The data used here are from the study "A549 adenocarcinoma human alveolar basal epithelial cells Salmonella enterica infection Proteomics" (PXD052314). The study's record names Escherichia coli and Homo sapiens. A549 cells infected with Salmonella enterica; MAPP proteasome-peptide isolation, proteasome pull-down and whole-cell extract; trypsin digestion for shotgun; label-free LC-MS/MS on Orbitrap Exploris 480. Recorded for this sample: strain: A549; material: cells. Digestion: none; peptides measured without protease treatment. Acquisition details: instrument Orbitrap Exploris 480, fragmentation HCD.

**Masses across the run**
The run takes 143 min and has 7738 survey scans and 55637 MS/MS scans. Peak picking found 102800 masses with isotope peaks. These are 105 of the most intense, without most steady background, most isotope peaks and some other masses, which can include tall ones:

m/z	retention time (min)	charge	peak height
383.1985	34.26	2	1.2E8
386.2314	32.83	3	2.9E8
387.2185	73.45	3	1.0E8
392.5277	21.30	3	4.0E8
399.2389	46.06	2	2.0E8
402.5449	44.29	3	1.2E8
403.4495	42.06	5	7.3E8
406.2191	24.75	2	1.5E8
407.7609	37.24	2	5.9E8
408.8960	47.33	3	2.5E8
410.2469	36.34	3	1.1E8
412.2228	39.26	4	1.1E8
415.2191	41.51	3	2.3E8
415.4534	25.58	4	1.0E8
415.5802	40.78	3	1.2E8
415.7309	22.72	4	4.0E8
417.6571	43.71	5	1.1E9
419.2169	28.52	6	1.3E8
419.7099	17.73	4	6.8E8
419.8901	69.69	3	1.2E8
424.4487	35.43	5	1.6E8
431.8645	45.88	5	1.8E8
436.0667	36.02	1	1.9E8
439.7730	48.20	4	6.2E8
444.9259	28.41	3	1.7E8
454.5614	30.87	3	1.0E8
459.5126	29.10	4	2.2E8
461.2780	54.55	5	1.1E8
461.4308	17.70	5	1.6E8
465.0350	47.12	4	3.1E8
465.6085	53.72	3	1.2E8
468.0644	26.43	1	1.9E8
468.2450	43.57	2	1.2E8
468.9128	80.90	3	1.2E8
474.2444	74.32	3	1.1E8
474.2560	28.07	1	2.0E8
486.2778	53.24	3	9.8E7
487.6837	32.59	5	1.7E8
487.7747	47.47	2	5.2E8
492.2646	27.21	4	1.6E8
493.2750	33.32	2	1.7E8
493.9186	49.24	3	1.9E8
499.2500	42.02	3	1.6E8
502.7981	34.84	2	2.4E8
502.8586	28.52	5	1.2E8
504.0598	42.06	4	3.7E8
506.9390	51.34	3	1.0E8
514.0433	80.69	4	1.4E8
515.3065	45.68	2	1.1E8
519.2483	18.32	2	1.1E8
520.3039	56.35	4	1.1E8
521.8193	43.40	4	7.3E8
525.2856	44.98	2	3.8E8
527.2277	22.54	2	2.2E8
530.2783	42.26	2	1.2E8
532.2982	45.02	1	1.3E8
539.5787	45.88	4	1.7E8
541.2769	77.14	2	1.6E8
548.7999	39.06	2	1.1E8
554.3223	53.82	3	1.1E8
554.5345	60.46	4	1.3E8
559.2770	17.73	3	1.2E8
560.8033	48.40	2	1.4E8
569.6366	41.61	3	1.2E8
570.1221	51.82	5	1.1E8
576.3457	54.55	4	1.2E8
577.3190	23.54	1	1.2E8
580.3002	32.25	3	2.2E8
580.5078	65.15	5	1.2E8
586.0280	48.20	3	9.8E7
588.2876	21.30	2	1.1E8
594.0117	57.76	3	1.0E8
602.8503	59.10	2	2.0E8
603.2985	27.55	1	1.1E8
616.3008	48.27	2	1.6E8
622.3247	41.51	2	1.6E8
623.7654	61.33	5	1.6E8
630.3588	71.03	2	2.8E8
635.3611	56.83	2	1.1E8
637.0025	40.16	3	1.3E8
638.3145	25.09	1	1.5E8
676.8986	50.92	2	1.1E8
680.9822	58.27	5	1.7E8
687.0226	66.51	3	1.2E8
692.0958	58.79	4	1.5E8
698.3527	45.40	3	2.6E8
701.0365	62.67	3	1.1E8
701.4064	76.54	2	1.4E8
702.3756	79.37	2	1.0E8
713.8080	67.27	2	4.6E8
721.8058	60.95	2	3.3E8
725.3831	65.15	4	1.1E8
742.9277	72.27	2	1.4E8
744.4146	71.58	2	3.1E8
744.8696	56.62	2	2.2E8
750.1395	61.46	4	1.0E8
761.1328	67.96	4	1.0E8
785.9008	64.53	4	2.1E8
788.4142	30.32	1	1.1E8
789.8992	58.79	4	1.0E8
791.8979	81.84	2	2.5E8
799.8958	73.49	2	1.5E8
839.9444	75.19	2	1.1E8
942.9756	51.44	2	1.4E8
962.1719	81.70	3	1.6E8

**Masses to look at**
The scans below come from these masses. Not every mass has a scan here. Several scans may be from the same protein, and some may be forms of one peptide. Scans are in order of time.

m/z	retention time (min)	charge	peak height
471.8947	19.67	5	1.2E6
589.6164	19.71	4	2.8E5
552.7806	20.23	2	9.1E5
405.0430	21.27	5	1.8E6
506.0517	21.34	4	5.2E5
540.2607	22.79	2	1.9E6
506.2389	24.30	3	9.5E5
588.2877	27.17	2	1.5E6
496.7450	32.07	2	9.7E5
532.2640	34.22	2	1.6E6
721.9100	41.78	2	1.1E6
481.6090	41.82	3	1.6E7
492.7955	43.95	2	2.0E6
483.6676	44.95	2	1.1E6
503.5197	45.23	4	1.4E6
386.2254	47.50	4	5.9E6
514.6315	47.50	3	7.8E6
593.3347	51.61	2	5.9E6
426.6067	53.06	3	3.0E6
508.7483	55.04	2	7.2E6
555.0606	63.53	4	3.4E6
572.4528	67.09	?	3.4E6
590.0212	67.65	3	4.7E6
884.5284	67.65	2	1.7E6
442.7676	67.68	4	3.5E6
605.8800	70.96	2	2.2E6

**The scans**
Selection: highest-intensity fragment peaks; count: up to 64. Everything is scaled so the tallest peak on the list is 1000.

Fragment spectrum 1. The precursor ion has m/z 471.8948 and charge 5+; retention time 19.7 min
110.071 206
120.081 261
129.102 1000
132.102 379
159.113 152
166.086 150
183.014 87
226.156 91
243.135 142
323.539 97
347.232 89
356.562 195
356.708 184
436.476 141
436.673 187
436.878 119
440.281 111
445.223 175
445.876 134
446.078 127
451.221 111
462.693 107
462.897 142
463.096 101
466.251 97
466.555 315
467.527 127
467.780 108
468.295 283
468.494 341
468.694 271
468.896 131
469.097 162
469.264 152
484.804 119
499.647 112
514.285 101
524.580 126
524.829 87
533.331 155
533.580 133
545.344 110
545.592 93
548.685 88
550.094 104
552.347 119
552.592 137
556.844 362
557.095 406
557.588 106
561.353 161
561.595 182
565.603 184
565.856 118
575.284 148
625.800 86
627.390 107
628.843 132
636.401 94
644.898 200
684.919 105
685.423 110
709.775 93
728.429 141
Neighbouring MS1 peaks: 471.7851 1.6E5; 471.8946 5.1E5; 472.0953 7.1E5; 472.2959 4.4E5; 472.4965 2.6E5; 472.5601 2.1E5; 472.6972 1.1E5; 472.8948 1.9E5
Fragment ions: y1+ +L = 132.10, y12++ = 644.90, y15+++ +KKV = 548.69, b2+ +PK = 226.16, b6++ = 356.71, b8++ +KK = 484.80, b8+++ = 323.54, b9+++ +V = 356.56, b12++ +SLT = 684.92, b13+++ +K = 499.65, b14+++ +T = 533.33, y2-H2O+ = 243.14, y13-H2O++ = 685.42, p-H2O^5 = 468.30, p-NH3^5 = 468.49, p-NH3^5 M+1 = 468.69, p-NH3^5 M+2 = 468.90, p-NH3^5 M+3 = 469.10
Hits:
1. PKSKRDKKVSLTKTAKKGLEL (probable, 90%)

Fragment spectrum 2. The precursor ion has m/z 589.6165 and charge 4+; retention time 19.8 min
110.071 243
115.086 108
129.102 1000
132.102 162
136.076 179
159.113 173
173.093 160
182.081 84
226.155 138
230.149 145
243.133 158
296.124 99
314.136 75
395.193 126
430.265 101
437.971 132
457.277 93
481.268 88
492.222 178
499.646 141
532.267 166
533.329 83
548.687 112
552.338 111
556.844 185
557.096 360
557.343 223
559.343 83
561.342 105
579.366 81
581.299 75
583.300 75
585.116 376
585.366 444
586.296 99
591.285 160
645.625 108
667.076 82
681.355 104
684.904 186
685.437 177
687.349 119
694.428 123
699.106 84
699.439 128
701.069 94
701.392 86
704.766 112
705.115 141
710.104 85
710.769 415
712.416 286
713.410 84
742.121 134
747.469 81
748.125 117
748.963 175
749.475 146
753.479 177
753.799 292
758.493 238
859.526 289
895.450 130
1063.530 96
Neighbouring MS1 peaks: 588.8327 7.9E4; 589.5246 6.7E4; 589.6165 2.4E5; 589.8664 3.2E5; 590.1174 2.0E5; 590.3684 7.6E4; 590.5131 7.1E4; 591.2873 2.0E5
Same neutral mass as scan 1, in a different charge state and at about the same time. The peaks in common include scan 1's b2+, b13+++, b14+++, y1+ and y15+++.
Fragment ions: y1+ +L = 132.10, y5+ = 559.34, y8+ +TAK = 859.53, y8++ = 430.27, y13++ = 694.43, y15+++ +KK = 548.69, y19+++ = 710.77, b2+ +PK = 226.16, b6+ = 712.42, b13++ = 748.96, b13+++ = 499.65, b14+++ +T = 533.33, b19+++ = 699.11, b20+++ +E = 742.12, y2-H2O+ = 243.13, y14-H2O++ = 749.48, p-H2O++++ = 585.12, p-H2O++++ M+1 = 585.37, b19+++ M+1 = 699.44
Hits:
1. PKSKRDKKVSLTKTAKKGLEL (probable, 90%)

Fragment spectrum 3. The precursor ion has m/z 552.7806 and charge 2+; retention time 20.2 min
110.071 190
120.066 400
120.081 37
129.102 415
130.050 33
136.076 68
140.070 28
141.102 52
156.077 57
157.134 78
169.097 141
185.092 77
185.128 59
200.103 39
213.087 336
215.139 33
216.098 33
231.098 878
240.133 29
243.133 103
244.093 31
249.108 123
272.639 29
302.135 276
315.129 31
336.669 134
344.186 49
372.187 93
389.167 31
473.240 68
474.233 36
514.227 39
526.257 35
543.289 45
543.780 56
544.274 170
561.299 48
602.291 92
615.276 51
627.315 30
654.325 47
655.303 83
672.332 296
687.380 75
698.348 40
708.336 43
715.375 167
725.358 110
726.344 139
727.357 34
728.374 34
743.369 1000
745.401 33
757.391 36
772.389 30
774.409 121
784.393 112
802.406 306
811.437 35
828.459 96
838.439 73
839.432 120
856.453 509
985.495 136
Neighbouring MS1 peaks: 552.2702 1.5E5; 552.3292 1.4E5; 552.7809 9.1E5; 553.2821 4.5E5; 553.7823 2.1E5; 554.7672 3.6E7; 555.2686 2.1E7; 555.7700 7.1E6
Fragment ions: y1+ +T = 120.07, y2+ +E = 249.11, b4+ = 473.24, b5+ +A = 544.27, b5++ = 272.64, b6+ +Q = 672.33, b6++ = 336.67, b7+ +A = 743.37, b7++ = 372.19, b8+ +I = 856.45, b9+ +E = 985.50, y2-H2O+ = 231.10, y3-H2O+ = 344.19, b5-H2O+ = 526.26, b6-H2O+ = 654.33, b6-NH3+ = 655.30, b7-H2O+ = 725.36, b7-NH3+ = 726.34, b8-H2O+ = 838.44, b8-NH3+ = 839.43, a7+ = 715.38, a8+ = 828.46, p-H2O++ = 543.78, AI-CO internal = 157.13, AI internal = 185.13, AQ internal = 200.10, IE-CO internal = 215.14, TN internal = 216.10, IE internal = 243.13, NE internal = 244.09, NEA internal = 315.13
Hits:
1. KTNEAQAIET (confident, 99%)

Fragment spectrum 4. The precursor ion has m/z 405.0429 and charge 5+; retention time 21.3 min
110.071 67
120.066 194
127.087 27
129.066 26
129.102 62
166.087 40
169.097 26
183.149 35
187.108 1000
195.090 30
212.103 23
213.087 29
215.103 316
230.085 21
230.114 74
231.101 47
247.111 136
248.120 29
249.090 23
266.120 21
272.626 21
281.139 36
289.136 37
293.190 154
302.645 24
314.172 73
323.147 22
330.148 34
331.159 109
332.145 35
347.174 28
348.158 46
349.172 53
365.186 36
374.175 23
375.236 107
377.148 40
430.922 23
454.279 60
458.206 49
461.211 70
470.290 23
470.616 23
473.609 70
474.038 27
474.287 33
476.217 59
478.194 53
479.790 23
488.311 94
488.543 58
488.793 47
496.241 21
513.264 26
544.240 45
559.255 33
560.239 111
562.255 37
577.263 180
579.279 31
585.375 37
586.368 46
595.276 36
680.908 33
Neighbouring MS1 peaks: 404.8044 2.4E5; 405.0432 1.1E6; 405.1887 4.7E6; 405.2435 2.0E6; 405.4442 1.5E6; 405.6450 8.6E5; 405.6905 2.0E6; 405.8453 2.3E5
Fragment ions: y3+ +VTR = 375.24, y4+ +L = 488.31, y5+ +P = 585.38, y5++ = 293.19, y12++ = 680.91, y12+++ = 454.28, b2+ +AG = 129.07, b3+ +H = 266.12, b4+ +G = 323.15, Imm-H = 110.07
Hits:
1. AGHGPKLGPVTRKHPLVTR (probable, 90%)

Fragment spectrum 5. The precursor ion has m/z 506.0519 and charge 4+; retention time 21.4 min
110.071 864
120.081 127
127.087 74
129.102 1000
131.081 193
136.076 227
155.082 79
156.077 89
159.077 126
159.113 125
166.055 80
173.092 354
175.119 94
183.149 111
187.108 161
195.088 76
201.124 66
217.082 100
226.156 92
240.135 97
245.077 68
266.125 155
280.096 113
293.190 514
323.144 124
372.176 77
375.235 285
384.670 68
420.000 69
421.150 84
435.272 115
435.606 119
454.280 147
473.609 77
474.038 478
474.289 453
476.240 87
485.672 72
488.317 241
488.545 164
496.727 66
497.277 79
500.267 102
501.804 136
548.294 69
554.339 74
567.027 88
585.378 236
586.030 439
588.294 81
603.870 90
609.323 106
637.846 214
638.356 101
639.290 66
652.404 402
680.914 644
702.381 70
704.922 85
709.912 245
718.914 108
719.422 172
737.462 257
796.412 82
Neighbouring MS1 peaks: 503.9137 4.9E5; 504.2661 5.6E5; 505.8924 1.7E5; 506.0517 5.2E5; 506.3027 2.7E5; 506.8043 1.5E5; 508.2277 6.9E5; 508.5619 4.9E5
Same neutral mass as scan 4, at another charge and at about the same time. Recurring here: scan 4's b3+, b4+, y3+, y4+, y5+, y5++, y12++ and y12+++.
Fragment ions: y1+ +R = 175.12, y3+ +VT = 375.24, y4+ +L = 488.32, y5+ +P = 585.38, y5++ = 293.19, y9++ = 554.34, y10++ +V = 603.87, y11++ +P = 652.40, y11+++ = 435.27, y12++ +G = 680.91, y12+++ = 454.28, y13++ +L = 737.46, y15+++ +PK = 567.03, y16+++ +G = 586.03, y17++++ +H = 474.04, b3+ +AGH = 266.13, b4+ +G = 323.14, b6+ +PK = 548.29, b8+++ +LG = 240.14, b14++ = 718.91, b14-H2O++ = 709.91, p-NH3++++ = 501.80, GP-CO internal = 127.09, GP internal = 155.08, GH internal = 195.09, VT internal = 201.12, PK internal = 226.16, Imm-H = 110.07, y11+++ M+1 = 435.61, y17++++ M+1 = 474.29, b14++ M+1 = 719.42
Hits:
1. AGHGPKLGPVTRKHPLVTR (confident, 99%)

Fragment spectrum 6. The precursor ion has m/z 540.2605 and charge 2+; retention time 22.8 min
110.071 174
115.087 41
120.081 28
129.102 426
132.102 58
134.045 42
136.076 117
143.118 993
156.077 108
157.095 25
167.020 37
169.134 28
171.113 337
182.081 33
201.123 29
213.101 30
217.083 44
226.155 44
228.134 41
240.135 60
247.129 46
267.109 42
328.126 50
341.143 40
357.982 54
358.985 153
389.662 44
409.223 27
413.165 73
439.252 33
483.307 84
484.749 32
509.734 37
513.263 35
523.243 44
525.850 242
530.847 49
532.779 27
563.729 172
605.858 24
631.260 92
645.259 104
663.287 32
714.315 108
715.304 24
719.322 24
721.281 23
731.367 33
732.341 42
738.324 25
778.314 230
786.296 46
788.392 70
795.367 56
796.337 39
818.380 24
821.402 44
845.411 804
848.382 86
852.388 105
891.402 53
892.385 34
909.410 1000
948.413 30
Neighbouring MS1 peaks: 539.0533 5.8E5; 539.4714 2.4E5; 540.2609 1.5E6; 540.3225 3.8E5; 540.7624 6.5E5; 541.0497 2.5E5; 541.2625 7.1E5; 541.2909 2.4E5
Fragment ions: y1+ +L = 132.10, y2+ +D = 247.13, y7+ = 795.37, y8+ +G = 852.39, y9+ +G = 909.41, b2+ +AV = 171.11, b3+ +G = 228.13, b8+ = 732.34, b10+ +TD = 948.41, y7-CH4SO+ = 731.37, y8-CH4SO+ = 788.39, y9-CH4SO+ = 845.41, y9-H2O+ = 891.40, y9-NH3+ = 892.39, a2+ = 143.12
Hits:
1. AVGGGSRM[Oxidation]TDL (confident, 99%)

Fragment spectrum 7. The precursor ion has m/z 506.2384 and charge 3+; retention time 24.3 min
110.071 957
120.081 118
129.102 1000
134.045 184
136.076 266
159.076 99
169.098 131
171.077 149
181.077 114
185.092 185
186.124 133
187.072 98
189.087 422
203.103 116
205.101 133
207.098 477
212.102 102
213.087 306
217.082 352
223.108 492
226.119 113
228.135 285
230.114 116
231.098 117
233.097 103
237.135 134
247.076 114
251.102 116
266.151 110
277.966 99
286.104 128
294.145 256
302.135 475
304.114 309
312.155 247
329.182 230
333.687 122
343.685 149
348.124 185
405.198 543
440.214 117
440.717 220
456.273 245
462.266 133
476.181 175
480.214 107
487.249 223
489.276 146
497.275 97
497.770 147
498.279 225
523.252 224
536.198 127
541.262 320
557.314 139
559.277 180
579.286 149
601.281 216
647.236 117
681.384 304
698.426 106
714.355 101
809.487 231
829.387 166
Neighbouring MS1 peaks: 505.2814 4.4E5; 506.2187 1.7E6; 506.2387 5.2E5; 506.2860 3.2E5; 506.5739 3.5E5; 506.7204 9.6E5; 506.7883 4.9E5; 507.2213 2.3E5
Fragment ions: y1+ +D = 134.05, y3+ +PA = 302.14, y5+ +GK = 487.25, b2+ +SY = 251.10, b6+ = 601.28, b7+ +L = 714.36, b8+ +D = 829.39, y2-H2O+ = 187.07, a2+ = 223.11, GGL internal = 228.14, Imm-H = 110.07, Imm-Y = 136.08
Hits:
1. SYVHGGLDSNGKPAD (confident, 99%)

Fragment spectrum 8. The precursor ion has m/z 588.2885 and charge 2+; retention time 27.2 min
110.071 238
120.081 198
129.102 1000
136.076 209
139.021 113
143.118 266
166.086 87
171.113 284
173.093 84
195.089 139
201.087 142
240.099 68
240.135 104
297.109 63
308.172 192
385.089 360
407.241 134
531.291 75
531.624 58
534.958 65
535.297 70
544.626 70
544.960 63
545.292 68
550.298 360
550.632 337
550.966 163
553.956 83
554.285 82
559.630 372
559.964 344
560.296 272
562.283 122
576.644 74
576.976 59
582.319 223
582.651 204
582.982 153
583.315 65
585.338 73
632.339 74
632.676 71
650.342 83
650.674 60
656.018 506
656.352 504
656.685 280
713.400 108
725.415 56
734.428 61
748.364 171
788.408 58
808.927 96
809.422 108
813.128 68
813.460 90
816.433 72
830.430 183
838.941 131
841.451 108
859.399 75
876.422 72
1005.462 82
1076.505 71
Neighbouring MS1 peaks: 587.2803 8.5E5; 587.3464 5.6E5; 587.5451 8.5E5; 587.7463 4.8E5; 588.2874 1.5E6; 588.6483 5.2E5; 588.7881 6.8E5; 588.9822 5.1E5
Fragment ions: y5+ = 562.28, y6+ +W = 748.36, y7+ +Q = 876.42, y8+ +E = 1005.46, y9+ +A = 1076.51, b2+ +VA = 171.11, y2-H2O+ = 201.09, y7-NH3+ = 859.40, a2+ = 143.12
Hits:
1. VAEQWKTNEA (probable, 90%)

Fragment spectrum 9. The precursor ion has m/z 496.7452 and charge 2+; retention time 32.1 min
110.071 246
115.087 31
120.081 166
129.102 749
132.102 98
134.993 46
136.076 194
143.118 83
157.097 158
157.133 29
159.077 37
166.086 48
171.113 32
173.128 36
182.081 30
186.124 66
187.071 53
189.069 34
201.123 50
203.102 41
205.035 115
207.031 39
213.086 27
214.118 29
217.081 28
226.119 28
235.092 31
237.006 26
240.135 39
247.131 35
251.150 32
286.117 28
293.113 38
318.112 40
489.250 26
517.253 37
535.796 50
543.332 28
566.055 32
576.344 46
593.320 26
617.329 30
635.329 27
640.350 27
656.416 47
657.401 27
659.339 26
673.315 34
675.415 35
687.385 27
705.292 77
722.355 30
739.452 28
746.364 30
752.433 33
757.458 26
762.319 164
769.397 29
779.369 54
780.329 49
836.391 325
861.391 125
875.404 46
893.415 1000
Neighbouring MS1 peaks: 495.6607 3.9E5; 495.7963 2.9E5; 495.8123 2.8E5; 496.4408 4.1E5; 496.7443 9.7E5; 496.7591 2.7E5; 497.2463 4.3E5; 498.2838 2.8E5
Relative to scan 6, the neutral mass is about 87.03 Da lighter. The peaks in common include scan 6's y1+ and y2+. Moved by the same mass: that scan's b10+ to 861.39 (b9+ here).
Fragment ions: y1+ +L = 132.10, y2+ +D = 247.13, y5+ +RMT = 635.33, y6+ +S = 722.36, y7+ +G = 779.37, y8+ +G = 836.39, y9+ +G = 893.42, b2+ +VG = 157.10, b3+ +G = 214.12, b8+ = 746.36, b9+ +D = 861.39, y9-H2O+ = 875.40, a2+ = 129.10, a3+ = 186.12, TD internal = 217.08
Hits:
1. VGGGSRMTDL (confident, 99%)

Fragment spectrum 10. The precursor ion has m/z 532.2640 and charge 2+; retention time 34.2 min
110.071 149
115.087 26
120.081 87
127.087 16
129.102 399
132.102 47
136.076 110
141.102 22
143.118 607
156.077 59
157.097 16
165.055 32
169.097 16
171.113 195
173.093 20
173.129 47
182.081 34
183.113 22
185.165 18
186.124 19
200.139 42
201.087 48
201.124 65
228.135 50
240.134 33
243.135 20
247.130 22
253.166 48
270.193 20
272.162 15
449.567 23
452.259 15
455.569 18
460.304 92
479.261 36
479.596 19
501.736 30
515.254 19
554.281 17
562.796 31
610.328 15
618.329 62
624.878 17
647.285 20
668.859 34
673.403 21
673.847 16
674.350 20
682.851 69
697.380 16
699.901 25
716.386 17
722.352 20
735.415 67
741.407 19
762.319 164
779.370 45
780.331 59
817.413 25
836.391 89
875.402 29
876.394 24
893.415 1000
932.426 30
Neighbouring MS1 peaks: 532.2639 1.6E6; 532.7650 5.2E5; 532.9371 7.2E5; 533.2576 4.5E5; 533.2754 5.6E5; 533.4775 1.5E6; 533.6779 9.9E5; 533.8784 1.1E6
Relative to scan 6, this peptide measures about 15.99 Da lighter. Shared peaks include that scan's b2+, b3+, y1+ and y2+. Shifted by that mass: scan 6's b10+ to 932.43, y7+ to 779.37, y8+ to 836.39, y9+ to 893.42.
Fragment ions: y1+ +L = 132.10, y2+ +D = 247.13, y6+ = 722.35, y7+ +G = 779.37, y8+ +G = 836.39, y9+ +G = 893.42, b2+ +AV = 171.11, b3+ +G = 228.14, b10+ = 932.43, y9-H2O+ = 875.40, y9-NH3+ = 876.39, a2+ = 143.12, a3+ = 200.14, VG-CO internal = 129.10, VG internal = 157.10
Hits:
1. AVGGGSRMTDL (confident, 99%)

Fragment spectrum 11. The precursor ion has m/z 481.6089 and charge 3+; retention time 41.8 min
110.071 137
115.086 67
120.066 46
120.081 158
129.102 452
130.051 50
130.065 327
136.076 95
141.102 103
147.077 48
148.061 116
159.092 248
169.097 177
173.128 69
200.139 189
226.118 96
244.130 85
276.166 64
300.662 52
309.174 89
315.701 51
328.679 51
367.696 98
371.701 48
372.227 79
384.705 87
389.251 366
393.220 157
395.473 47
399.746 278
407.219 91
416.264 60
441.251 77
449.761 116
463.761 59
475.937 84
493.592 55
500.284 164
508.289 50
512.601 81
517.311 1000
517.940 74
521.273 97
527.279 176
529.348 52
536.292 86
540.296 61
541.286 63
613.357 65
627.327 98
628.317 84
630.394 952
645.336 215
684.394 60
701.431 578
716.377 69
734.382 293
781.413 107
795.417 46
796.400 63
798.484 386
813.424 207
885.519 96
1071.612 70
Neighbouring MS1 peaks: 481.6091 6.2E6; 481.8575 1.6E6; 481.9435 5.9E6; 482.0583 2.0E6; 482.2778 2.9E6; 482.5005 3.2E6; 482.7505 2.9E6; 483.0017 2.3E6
Fragment ions: y1+ +T = 120.07, y2+ +R = 276.17, y3+ +I = 389.25, y4+ +Q = 517.31, y5+ +L = 630.39, y5++ = 315.70, y6+ +A = 701.43, y7+ +P = 798.48, y7++ = 399.75, y8+ +S = 885.52, b2+ +KD = 244.13, b3+ +K = 372.23, b5+ +WS = 645.34, b6++ +P = 371.70, b7+ +A = 813.42, b7++ = 407.22, b8++ +L = 463.76, y4-NH3+ = 500.28, b2-H2O+ = 226.12, b4-H2O+ = 540.30, b5-H2O+ = 627.33, b5-NH3+ = 628.32, b7-H2O+ = 795.42, b7-NH3+ = 796.40, p-NH3+++ = 475.94, PA-CO internal = 141.10, PA internal = 169.10, Imm-W = 159.09
Hits:
1. KDKWSPALQIRT (confident, 99%)

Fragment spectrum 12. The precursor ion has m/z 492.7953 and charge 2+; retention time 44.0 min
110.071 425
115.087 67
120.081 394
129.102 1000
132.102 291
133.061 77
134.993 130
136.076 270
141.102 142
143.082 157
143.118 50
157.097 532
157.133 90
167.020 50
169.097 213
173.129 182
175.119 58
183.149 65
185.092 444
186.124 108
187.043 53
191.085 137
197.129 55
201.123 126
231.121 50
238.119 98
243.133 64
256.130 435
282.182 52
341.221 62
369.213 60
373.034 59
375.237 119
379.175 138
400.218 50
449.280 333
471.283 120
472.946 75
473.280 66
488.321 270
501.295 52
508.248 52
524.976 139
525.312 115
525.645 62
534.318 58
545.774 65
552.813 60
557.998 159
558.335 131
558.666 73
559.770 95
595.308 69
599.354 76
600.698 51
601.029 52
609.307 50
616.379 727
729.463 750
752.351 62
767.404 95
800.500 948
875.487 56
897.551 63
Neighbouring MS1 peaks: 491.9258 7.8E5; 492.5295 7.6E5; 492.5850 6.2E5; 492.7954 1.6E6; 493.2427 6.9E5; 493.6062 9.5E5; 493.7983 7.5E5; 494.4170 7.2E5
Fragment ions: y3+ +RTV = 375.24, y4+ +I = 488.32, y5+ +Q = 616.38, y6+ +L = 729.46, y7+ +A = 800.50, y8+ +P = 897.55, y8++ = 449.28, b2+ +SP = 185.09, b3+ +A = 256.13, b4+ +L = 369.21, y2-H2O+ = 201.12, y5-NH3+ = 599.35, b3-H2O+ = 238.12, a2+ = 157.10, a4+ = 341.22, PA-CO internal = 141.10, PA internal = 169.10, PAL internal = 282.18
Hits:
1. SPALQIRTV (confident, 99%)

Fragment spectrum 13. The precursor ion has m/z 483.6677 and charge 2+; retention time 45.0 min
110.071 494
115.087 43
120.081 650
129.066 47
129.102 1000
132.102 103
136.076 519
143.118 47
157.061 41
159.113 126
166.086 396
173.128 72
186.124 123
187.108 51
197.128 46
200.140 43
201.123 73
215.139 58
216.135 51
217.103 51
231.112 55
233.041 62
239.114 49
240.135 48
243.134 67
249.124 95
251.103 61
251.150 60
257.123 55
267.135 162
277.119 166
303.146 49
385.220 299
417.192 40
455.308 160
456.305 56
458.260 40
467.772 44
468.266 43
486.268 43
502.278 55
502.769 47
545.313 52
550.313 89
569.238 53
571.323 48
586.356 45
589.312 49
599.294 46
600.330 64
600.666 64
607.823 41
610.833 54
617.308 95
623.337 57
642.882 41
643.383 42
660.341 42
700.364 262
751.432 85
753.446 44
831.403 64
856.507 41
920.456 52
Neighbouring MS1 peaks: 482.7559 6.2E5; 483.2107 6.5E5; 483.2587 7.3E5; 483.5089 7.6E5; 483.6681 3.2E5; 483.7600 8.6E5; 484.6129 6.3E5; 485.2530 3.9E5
Fragment ions: none
Hits: not identified

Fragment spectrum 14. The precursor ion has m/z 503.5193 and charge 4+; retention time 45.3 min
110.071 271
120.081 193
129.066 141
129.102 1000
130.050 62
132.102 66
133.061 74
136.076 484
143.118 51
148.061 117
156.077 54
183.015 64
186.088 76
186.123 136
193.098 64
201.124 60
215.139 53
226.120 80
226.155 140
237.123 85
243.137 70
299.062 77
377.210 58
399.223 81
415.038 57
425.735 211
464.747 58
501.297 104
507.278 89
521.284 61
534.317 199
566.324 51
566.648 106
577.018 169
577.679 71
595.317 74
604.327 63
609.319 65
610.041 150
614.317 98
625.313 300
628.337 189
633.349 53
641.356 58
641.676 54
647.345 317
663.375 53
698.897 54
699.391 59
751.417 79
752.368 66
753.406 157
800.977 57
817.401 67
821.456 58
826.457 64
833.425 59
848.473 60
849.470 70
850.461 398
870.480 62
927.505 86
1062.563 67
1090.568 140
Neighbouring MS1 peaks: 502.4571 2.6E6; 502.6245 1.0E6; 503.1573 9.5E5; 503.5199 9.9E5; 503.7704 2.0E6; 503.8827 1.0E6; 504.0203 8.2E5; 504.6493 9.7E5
Fragment ions: y5+ = 625.31, y6+ +K = 753.41, y6++ = 377.21, y7+ +P = 850.46, y7++ = 425.74, y15++ = 849.47, y15+++ = 566.65, y17+++ +GQ = 628.34, y18+++ +G = 647.35, b2+ +AG = 129.07, b3+ +G = 186.09, Imm-Y = 136.08
Hits:
1. AGGQGTRLGVTYPKGMYRV (probable, 90%)

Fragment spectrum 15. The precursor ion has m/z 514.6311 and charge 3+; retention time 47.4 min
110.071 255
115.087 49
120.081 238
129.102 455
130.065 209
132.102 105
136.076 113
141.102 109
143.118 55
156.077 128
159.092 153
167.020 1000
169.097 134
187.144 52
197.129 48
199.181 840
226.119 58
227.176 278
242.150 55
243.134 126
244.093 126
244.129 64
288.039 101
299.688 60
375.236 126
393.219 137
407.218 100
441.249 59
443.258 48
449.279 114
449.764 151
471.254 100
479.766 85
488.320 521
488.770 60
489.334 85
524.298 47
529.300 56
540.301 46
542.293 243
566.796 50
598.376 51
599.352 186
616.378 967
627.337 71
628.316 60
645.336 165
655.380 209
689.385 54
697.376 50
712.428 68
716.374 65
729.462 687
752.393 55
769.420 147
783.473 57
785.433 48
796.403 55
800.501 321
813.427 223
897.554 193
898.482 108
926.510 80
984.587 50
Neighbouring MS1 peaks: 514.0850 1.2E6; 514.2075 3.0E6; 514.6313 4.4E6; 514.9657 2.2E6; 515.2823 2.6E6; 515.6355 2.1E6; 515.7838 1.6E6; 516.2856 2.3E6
Against scan 11, the neutral mass is about 99.07 Da heavier. Shared peaks include that scan's b2+, b5+, b7+ and b7++. Moved by the same mass: that scan's y2+ to 375.24 (y3+ here), y3+ to 488.32 (y4+ here), y4+ to 616.38 (y5+ here), y5+ to 729.46 (y6+ here), y6+ to 800.50 (y7+ here).
Fragment ions: y3+ +RTV = 375.24, y4+ +I = 488.32, y5+ +Q = 616.38, y6+ +L = 729.46, y7+ +A = 800.50, y8+ +P = 897.55, y8++ = 449.28, y9+ +S = 984.59, b2+ +KD = 244.13, b5+ +KWS = 645.34, b7+ +PA = 813.43, b7++ = 407.22, b8+ +L = 926.51, y5-NH3+ = 599.35, y5-H2O++ = 299.69, y7-NH3+ = 783.47, b2-H2O+ = 226.12, b5-NH3+ = 628.32, b7-NH3+ = 796.40, a7+ = 785.43, PA-CO internal = 141.10, PA internal = 169.10, LQ internal = 242.15, Imm-W = 159.09
Hits:
1. KDKWSPALQIRTV (confident, 99%)

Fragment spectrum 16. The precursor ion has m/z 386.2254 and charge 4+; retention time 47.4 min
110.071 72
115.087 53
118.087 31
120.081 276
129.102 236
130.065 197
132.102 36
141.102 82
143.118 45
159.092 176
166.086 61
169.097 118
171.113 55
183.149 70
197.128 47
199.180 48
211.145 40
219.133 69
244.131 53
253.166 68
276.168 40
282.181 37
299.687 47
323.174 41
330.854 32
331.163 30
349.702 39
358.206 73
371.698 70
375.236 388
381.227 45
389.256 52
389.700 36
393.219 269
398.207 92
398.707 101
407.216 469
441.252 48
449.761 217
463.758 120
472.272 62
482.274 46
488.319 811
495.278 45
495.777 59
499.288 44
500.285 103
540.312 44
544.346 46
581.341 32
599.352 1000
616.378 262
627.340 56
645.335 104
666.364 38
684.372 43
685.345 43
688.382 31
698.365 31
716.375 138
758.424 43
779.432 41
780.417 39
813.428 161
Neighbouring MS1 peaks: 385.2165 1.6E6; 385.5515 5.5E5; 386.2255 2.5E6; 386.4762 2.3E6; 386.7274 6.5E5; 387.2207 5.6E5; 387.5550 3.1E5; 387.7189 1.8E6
The same neutral mass as scan 15, in a different charge state and at about the same time. Shared peaks include that scan's b2+, b5+, b7+, b7++, y3+, y4+ and y5+.
Fragment ions: y1+ +V = 118.09, y2+ +T = 219.13, y3+ +R = 375.24, y4+ +I = 488.32, y5+ +Q = 616.38, b2+ +KD = 244.13, b5+ +KWS = 645.34, b5++ = 323.17, b6++ +P = 371.70, b7+ +A = 813.43, b7++ = 407.22, b8++ +L = 463.76, y3-NH3+ = 358.21, y5-NH3+ = 599.35, y5-H2O++ = 299.69, b7-H2O++ = 398.21, b7-NH3++ = 398.71, PA-CO internal = 141.10, PA internal = 169.10, PAL internal = 282.18, Imm-W = 159.09
Hits:
1. KDKWSPALQIRTV (confident, 99%)

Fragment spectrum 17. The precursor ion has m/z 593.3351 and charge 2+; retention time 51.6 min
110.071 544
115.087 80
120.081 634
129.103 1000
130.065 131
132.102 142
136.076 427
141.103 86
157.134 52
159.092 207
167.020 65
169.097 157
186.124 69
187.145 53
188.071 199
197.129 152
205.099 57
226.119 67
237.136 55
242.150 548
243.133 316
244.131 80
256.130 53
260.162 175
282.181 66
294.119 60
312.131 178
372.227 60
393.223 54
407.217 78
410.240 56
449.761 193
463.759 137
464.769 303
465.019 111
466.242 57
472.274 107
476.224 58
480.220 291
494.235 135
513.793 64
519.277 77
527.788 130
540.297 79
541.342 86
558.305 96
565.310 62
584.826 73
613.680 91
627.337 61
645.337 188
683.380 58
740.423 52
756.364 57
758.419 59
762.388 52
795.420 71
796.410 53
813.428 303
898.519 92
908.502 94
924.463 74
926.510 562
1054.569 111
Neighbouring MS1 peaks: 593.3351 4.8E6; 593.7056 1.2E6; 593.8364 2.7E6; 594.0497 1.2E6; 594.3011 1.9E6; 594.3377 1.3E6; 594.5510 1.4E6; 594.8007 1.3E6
Relative to scan 11, the neutral mass is about 257.15 Da lighter. Recurring here: that scan's b2+, b3+, b5+, b7+, b7++ and b8++. Moved by the same mass: scan 11's y3+ to 132.10 (y1+ here), y4+ to 260.16 (y2+ here).
Fragment ions: y1+ +I = 132.10, y2+ +Q = 260.16, b2+ +KD = 244.13, b3+ +K = 372.23, b4+ +W = 558.31, b5+ +S = 645.34, b7+ +PA = 813.43, b7++ = 407.22, b8+ +L = 926.51, b8++ = 463.76, b9+ +Q = 1054.57, b9++ = 527.79, y2-H2O+ = 242.15, y2-NH3+ = 243.13, b2-H2O+ = 226.12, b4-H2O+ = 540.30, b7-H2O+ = 795.42, b8-H2O+ = 908.50, b9-NH3++ = 519.28, a8+ = 898.52, p-NH3++ = 584.83, SPA internal = 256.13, PAL internal = 282.18, PALQ internal = 410.24, Imm-W = 159.09
Hits:
1. KDKWSPALQI (confident, 99%)

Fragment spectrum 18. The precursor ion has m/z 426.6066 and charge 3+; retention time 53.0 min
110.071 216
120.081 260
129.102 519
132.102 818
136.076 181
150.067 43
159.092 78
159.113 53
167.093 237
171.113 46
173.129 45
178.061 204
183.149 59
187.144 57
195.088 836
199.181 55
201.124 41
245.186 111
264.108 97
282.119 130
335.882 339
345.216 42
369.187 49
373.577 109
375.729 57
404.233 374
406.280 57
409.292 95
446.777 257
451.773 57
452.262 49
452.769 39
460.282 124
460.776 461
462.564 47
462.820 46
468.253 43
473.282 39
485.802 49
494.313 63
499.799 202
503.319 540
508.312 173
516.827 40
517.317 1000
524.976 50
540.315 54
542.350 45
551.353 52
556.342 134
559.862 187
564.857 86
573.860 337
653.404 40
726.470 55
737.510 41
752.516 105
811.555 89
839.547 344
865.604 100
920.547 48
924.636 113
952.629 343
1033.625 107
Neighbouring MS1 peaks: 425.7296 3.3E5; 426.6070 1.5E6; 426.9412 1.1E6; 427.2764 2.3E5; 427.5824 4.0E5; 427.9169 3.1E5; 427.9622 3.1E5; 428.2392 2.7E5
Fragment ions: y1+ +L = 132.10, y2+ +L = 245.19, b2+ +GH = 195.09, b3+ +S = 282.12, b7++ = 404.23, b8+ +I = 920.55, b8++ = 460.78, b9+ +L = 1033.63, b9++ = 517.32, b10++ +L = 573.86, b3-H2O+ = 264.11, b8-H2O++ = 451.77, b8-NH3++ = 452.26, b9-H2O++ = 508.31, b10-H2O++ = 564.86, a2+ = 167.09, Imm-H = 110.07
Hits:
1. GHSKQIRILLL (confident, 99%)

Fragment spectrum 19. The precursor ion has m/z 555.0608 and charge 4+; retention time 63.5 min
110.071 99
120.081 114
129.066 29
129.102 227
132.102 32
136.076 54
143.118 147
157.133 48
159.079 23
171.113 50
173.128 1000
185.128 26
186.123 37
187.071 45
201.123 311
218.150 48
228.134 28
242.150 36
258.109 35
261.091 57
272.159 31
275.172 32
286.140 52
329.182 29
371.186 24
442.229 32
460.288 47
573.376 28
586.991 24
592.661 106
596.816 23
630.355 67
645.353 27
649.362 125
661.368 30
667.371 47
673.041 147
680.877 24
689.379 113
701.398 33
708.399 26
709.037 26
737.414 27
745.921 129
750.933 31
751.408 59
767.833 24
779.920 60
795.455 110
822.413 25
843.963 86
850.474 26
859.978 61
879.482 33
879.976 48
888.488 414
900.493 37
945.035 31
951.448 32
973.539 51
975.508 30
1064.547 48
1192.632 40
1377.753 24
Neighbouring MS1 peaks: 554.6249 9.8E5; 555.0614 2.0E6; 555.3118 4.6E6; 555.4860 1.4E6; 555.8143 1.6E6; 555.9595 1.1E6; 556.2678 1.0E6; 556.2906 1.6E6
Fragment ions: y2+ +KA = 218.15, y7+ = 822.41, y8+ +E = 951.45, y9+ +L = 1064.55, y10+ +K = 1192.63, y10++ = 596.82, y12+ +GK = 1377.75, y12++ = 689.38, y13++ +L = 745.92, y14++ +V = 795.46, y15++ +E = 859.98, y16++ +G = 888.49, y16+++ = 592.66, y17++ +I = 945.04, y17+++ = 630.36, y18++ +G = 973.54, y18+++ = 649.36, y19+++ +A = 673.04, b2+ +SL = 201.12, b3+ +A = 272.16, b4+ +G = 329.18, b19+++ = 667.37, y13-NH3++ = 737.41, y16-NH3++ = 879.98, a2+ = 173.13, AG internal = 129.07, GI-CO internal = 143.12, LA-CO internal = 157.13, GI internal = 171.11, LA internal = 185.13, GK internal = 186.12, GE internal = 187.07, GIG internal = 228.13, LAG internal = 242.15, GEV internal = 286.14, Imm-F = 120.08
Hits:
1. SLAGIGEVLGKKLEERGFDKA (confident, 99%)

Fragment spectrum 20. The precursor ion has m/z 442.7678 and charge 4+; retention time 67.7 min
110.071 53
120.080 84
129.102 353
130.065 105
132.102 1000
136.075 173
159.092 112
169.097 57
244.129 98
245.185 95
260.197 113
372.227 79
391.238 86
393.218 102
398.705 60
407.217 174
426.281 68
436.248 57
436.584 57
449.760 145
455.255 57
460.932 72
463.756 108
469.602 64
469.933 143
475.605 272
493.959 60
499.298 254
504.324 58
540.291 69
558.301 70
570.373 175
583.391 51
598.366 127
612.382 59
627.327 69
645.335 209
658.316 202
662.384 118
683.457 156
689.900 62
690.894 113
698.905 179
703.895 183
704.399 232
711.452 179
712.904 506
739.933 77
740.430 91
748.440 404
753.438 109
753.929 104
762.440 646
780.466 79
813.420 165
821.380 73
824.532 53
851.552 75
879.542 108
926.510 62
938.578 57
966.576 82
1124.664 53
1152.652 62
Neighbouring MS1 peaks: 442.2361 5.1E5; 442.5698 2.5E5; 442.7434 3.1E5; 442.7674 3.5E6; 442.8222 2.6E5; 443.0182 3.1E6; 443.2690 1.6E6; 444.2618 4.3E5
Against scan 16, this peptide measures about 226.17 Da heavier. Recurring here: scan 16's b2+, b5+, b7+, b7++ and b8++.
Fragment ions: y1+ +L = 132.10, y2+ +L = 245.19, b2+ +KD = 244.13, b3+ +K = 372.23, b4+ +W = 558.30, b5+ +S = 645.34, b7+ +PA = 813.42, b7++ = 407.22, b8+ +L = 926.51, b8++ = 463.76, b11++ +QIR = 662.38, b12++ +T = 712.90, b12+++ = 475.61, b13++ +V = 762.44, y5-H2O+ = 583.39, y7-H2O+ = 824.53, b4-H2O+ = 540.29, b5-H2O+ = 627.33, b7-NH3++ = 398.71, b12-H2O++ = 703.90, b12-NH3++ = 704.40, b13-H2O++ = 753.44, b13-NH3++ = 753.93, PA internal = 169.10, QIRT internal = 499.30, Imm-W = 159.09
Hits:
1. KDKWSPALQIRTVLL (confident, 99%)

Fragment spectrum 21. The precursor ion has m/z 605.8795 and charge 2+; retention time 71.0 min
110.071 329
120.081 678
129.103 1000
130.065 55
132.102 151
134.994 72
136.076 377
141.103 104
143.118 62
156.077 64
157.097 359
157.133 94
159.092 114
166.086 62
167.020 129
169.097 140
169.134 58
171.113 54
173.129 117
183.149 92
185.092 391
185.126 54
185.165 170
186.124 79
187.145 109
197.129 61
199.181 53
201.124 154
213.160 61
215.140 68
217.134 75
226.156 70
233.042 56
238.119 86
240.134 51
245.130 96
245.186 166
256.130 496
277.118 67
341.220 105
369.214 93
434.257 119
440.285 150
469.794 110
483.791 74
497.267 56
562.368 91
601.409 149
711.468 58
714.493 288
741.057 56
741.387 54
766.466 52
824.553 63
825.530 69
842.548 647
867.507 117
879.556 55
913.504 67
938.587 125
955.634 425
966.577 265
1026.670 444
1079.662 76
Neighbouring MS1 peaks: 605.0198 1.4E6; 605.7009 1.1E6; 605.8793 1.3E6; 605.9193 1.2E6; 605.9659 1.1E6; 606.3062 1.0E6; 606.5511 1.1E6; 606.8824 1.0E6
Compared with scan 12, this peptide measures about 226.17 Da heavier. Recurring here: scan 12's b2+, b3+ and b4+. Moved by the same mass: scan 12's y3+ to 601.41 (y5+ here), y4+ to 714.49 (y6+ here), y5+ to 842.55 (y7+ here), y6+ to 955.63 (y8+ here), y7+ to 1026.67 (y9+ here).
Fragment ions: y1+ +L = 132.10, y2+ +L = 245.19, y5+ +RTV = 601.41, y6+ +I = 714.49, y7+ +Q = 842.55, y8+ +L = 955.63, y9+ +A = 1026.67, y10++ +P = 562.37, b2+ +SP = 185.09, b3+ +A = 256.13, b4+ +L = 369.21, b7+ +QIR = 766.47, b8+ +T = 867.51, b8++ = 434.26, b9+ +V = 966.58, b9++ = 483.79, b10+ +L = 1079.66, b3-H2O+ = 238.12, a2+ = 157.10, a4+ = 341.22, a9+ = 938.59, PA-CO internal = 141.10, PA internal = 169.10, TV-CO internal = 173.13, VL-CO internal = 185.17, TV internal = 201.12, VL internal = 213.16
Hits:
1. SPALQIRTVLL (confident, 99%)

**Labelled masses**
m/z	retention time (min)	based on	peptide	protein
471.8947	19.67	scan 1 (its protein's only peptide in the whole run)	PKSKRDKKVSLTKTAKKGLEL	MRTO4 (rests on one peptide)
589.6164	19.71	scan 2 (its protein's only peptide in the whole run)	PKSKRDKKVSLTKTAKKGLEL	MRTO4 (rests on one peptide)
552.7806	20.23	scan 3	KTNEAQAIET	UBE2N (or a close relative)
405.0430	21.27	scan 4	AGHGPKLGPVTRKHPLVTR	AGL
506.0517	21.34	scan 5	AGHGPKLGPVTRKHPLVTR	AGL
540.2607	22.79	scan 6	AVGGGSRM[Oxidation]TDL	EIF2B3
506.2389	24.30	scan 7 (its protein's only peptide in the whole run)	SYVHGGLDSNGKPAD	G3BP1 (rests on one peptide)
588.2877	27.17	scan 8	VAEQWKTNEA	UBE2N
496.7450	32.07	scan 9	VGGGSRMTDL	EIF2B3
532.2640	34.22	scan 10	AVGGGSRMTDL	EIF2B3
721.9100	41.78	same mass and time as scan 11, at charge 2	KDKWSPALQIRT	UBE2N (or a close relative)
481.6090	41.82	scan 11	KDKWSPALQIRT	UBE2N (or a close relative)
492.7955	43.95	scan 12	SPALQIRTV	UBE2N (or a close relative)
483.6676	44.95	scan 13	not assigned	-
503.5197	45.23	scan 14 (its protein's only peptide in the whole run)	AGGQGTRLGVTYPKGMYRV	UAP1L1 (rests on one peptide)
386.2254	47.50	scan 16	KDKWSPALQIRTV	UBE2N (or a close relative)
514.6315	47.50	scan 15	KDKWSPALQIRTV	UBE2N (or a close relative)
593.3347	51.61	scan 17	KDKWSPALQI	UBE2N (or a close relative)
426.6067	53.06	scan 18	GHSKQIRILLL	AGL
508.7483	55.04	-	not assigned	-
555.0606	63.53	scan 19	SLAGIGEVLGKKLEERGFDKA	BANF1
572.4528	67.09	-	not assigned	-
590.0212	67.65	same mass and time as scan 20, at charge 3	KDKWSPALQIRTVLL	UBE2N (or a close relative)
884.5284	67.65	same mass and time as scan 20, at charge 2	KDKWSPALQIRTVLL	UBE2N (or a close relative)
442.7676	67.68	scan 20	KDKWSPALQIRTVLL	UBE2N (or a close relative)
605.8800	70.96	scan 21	SPALQIRTVLL	UBE2N (or a close relative)

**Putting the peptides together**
- Scans 3, 8, 11, 12, 15, 16, 17, 20 and 21: 8 peptides of Ubiquitin-conjugating enzyme E2 N (UBE2N, P61088). These scans cover residues 92-106 and 125-139 of its 152 residues. 7 of the peptides could also come from a close relative.
- Scans 4, 5 and 18: 2 peptides of Glycogen debranching enzyme (AGL, P35573). These scans cover residues 2-12 and 410-428 of its 1532 residues.
- Scans 6, 9 and 10: 2 peptides of Translation initiation factor eIF2B subunit gamma (EIF2B3, Q9NR50). These scans cover residues 9-19 of its 452 residues.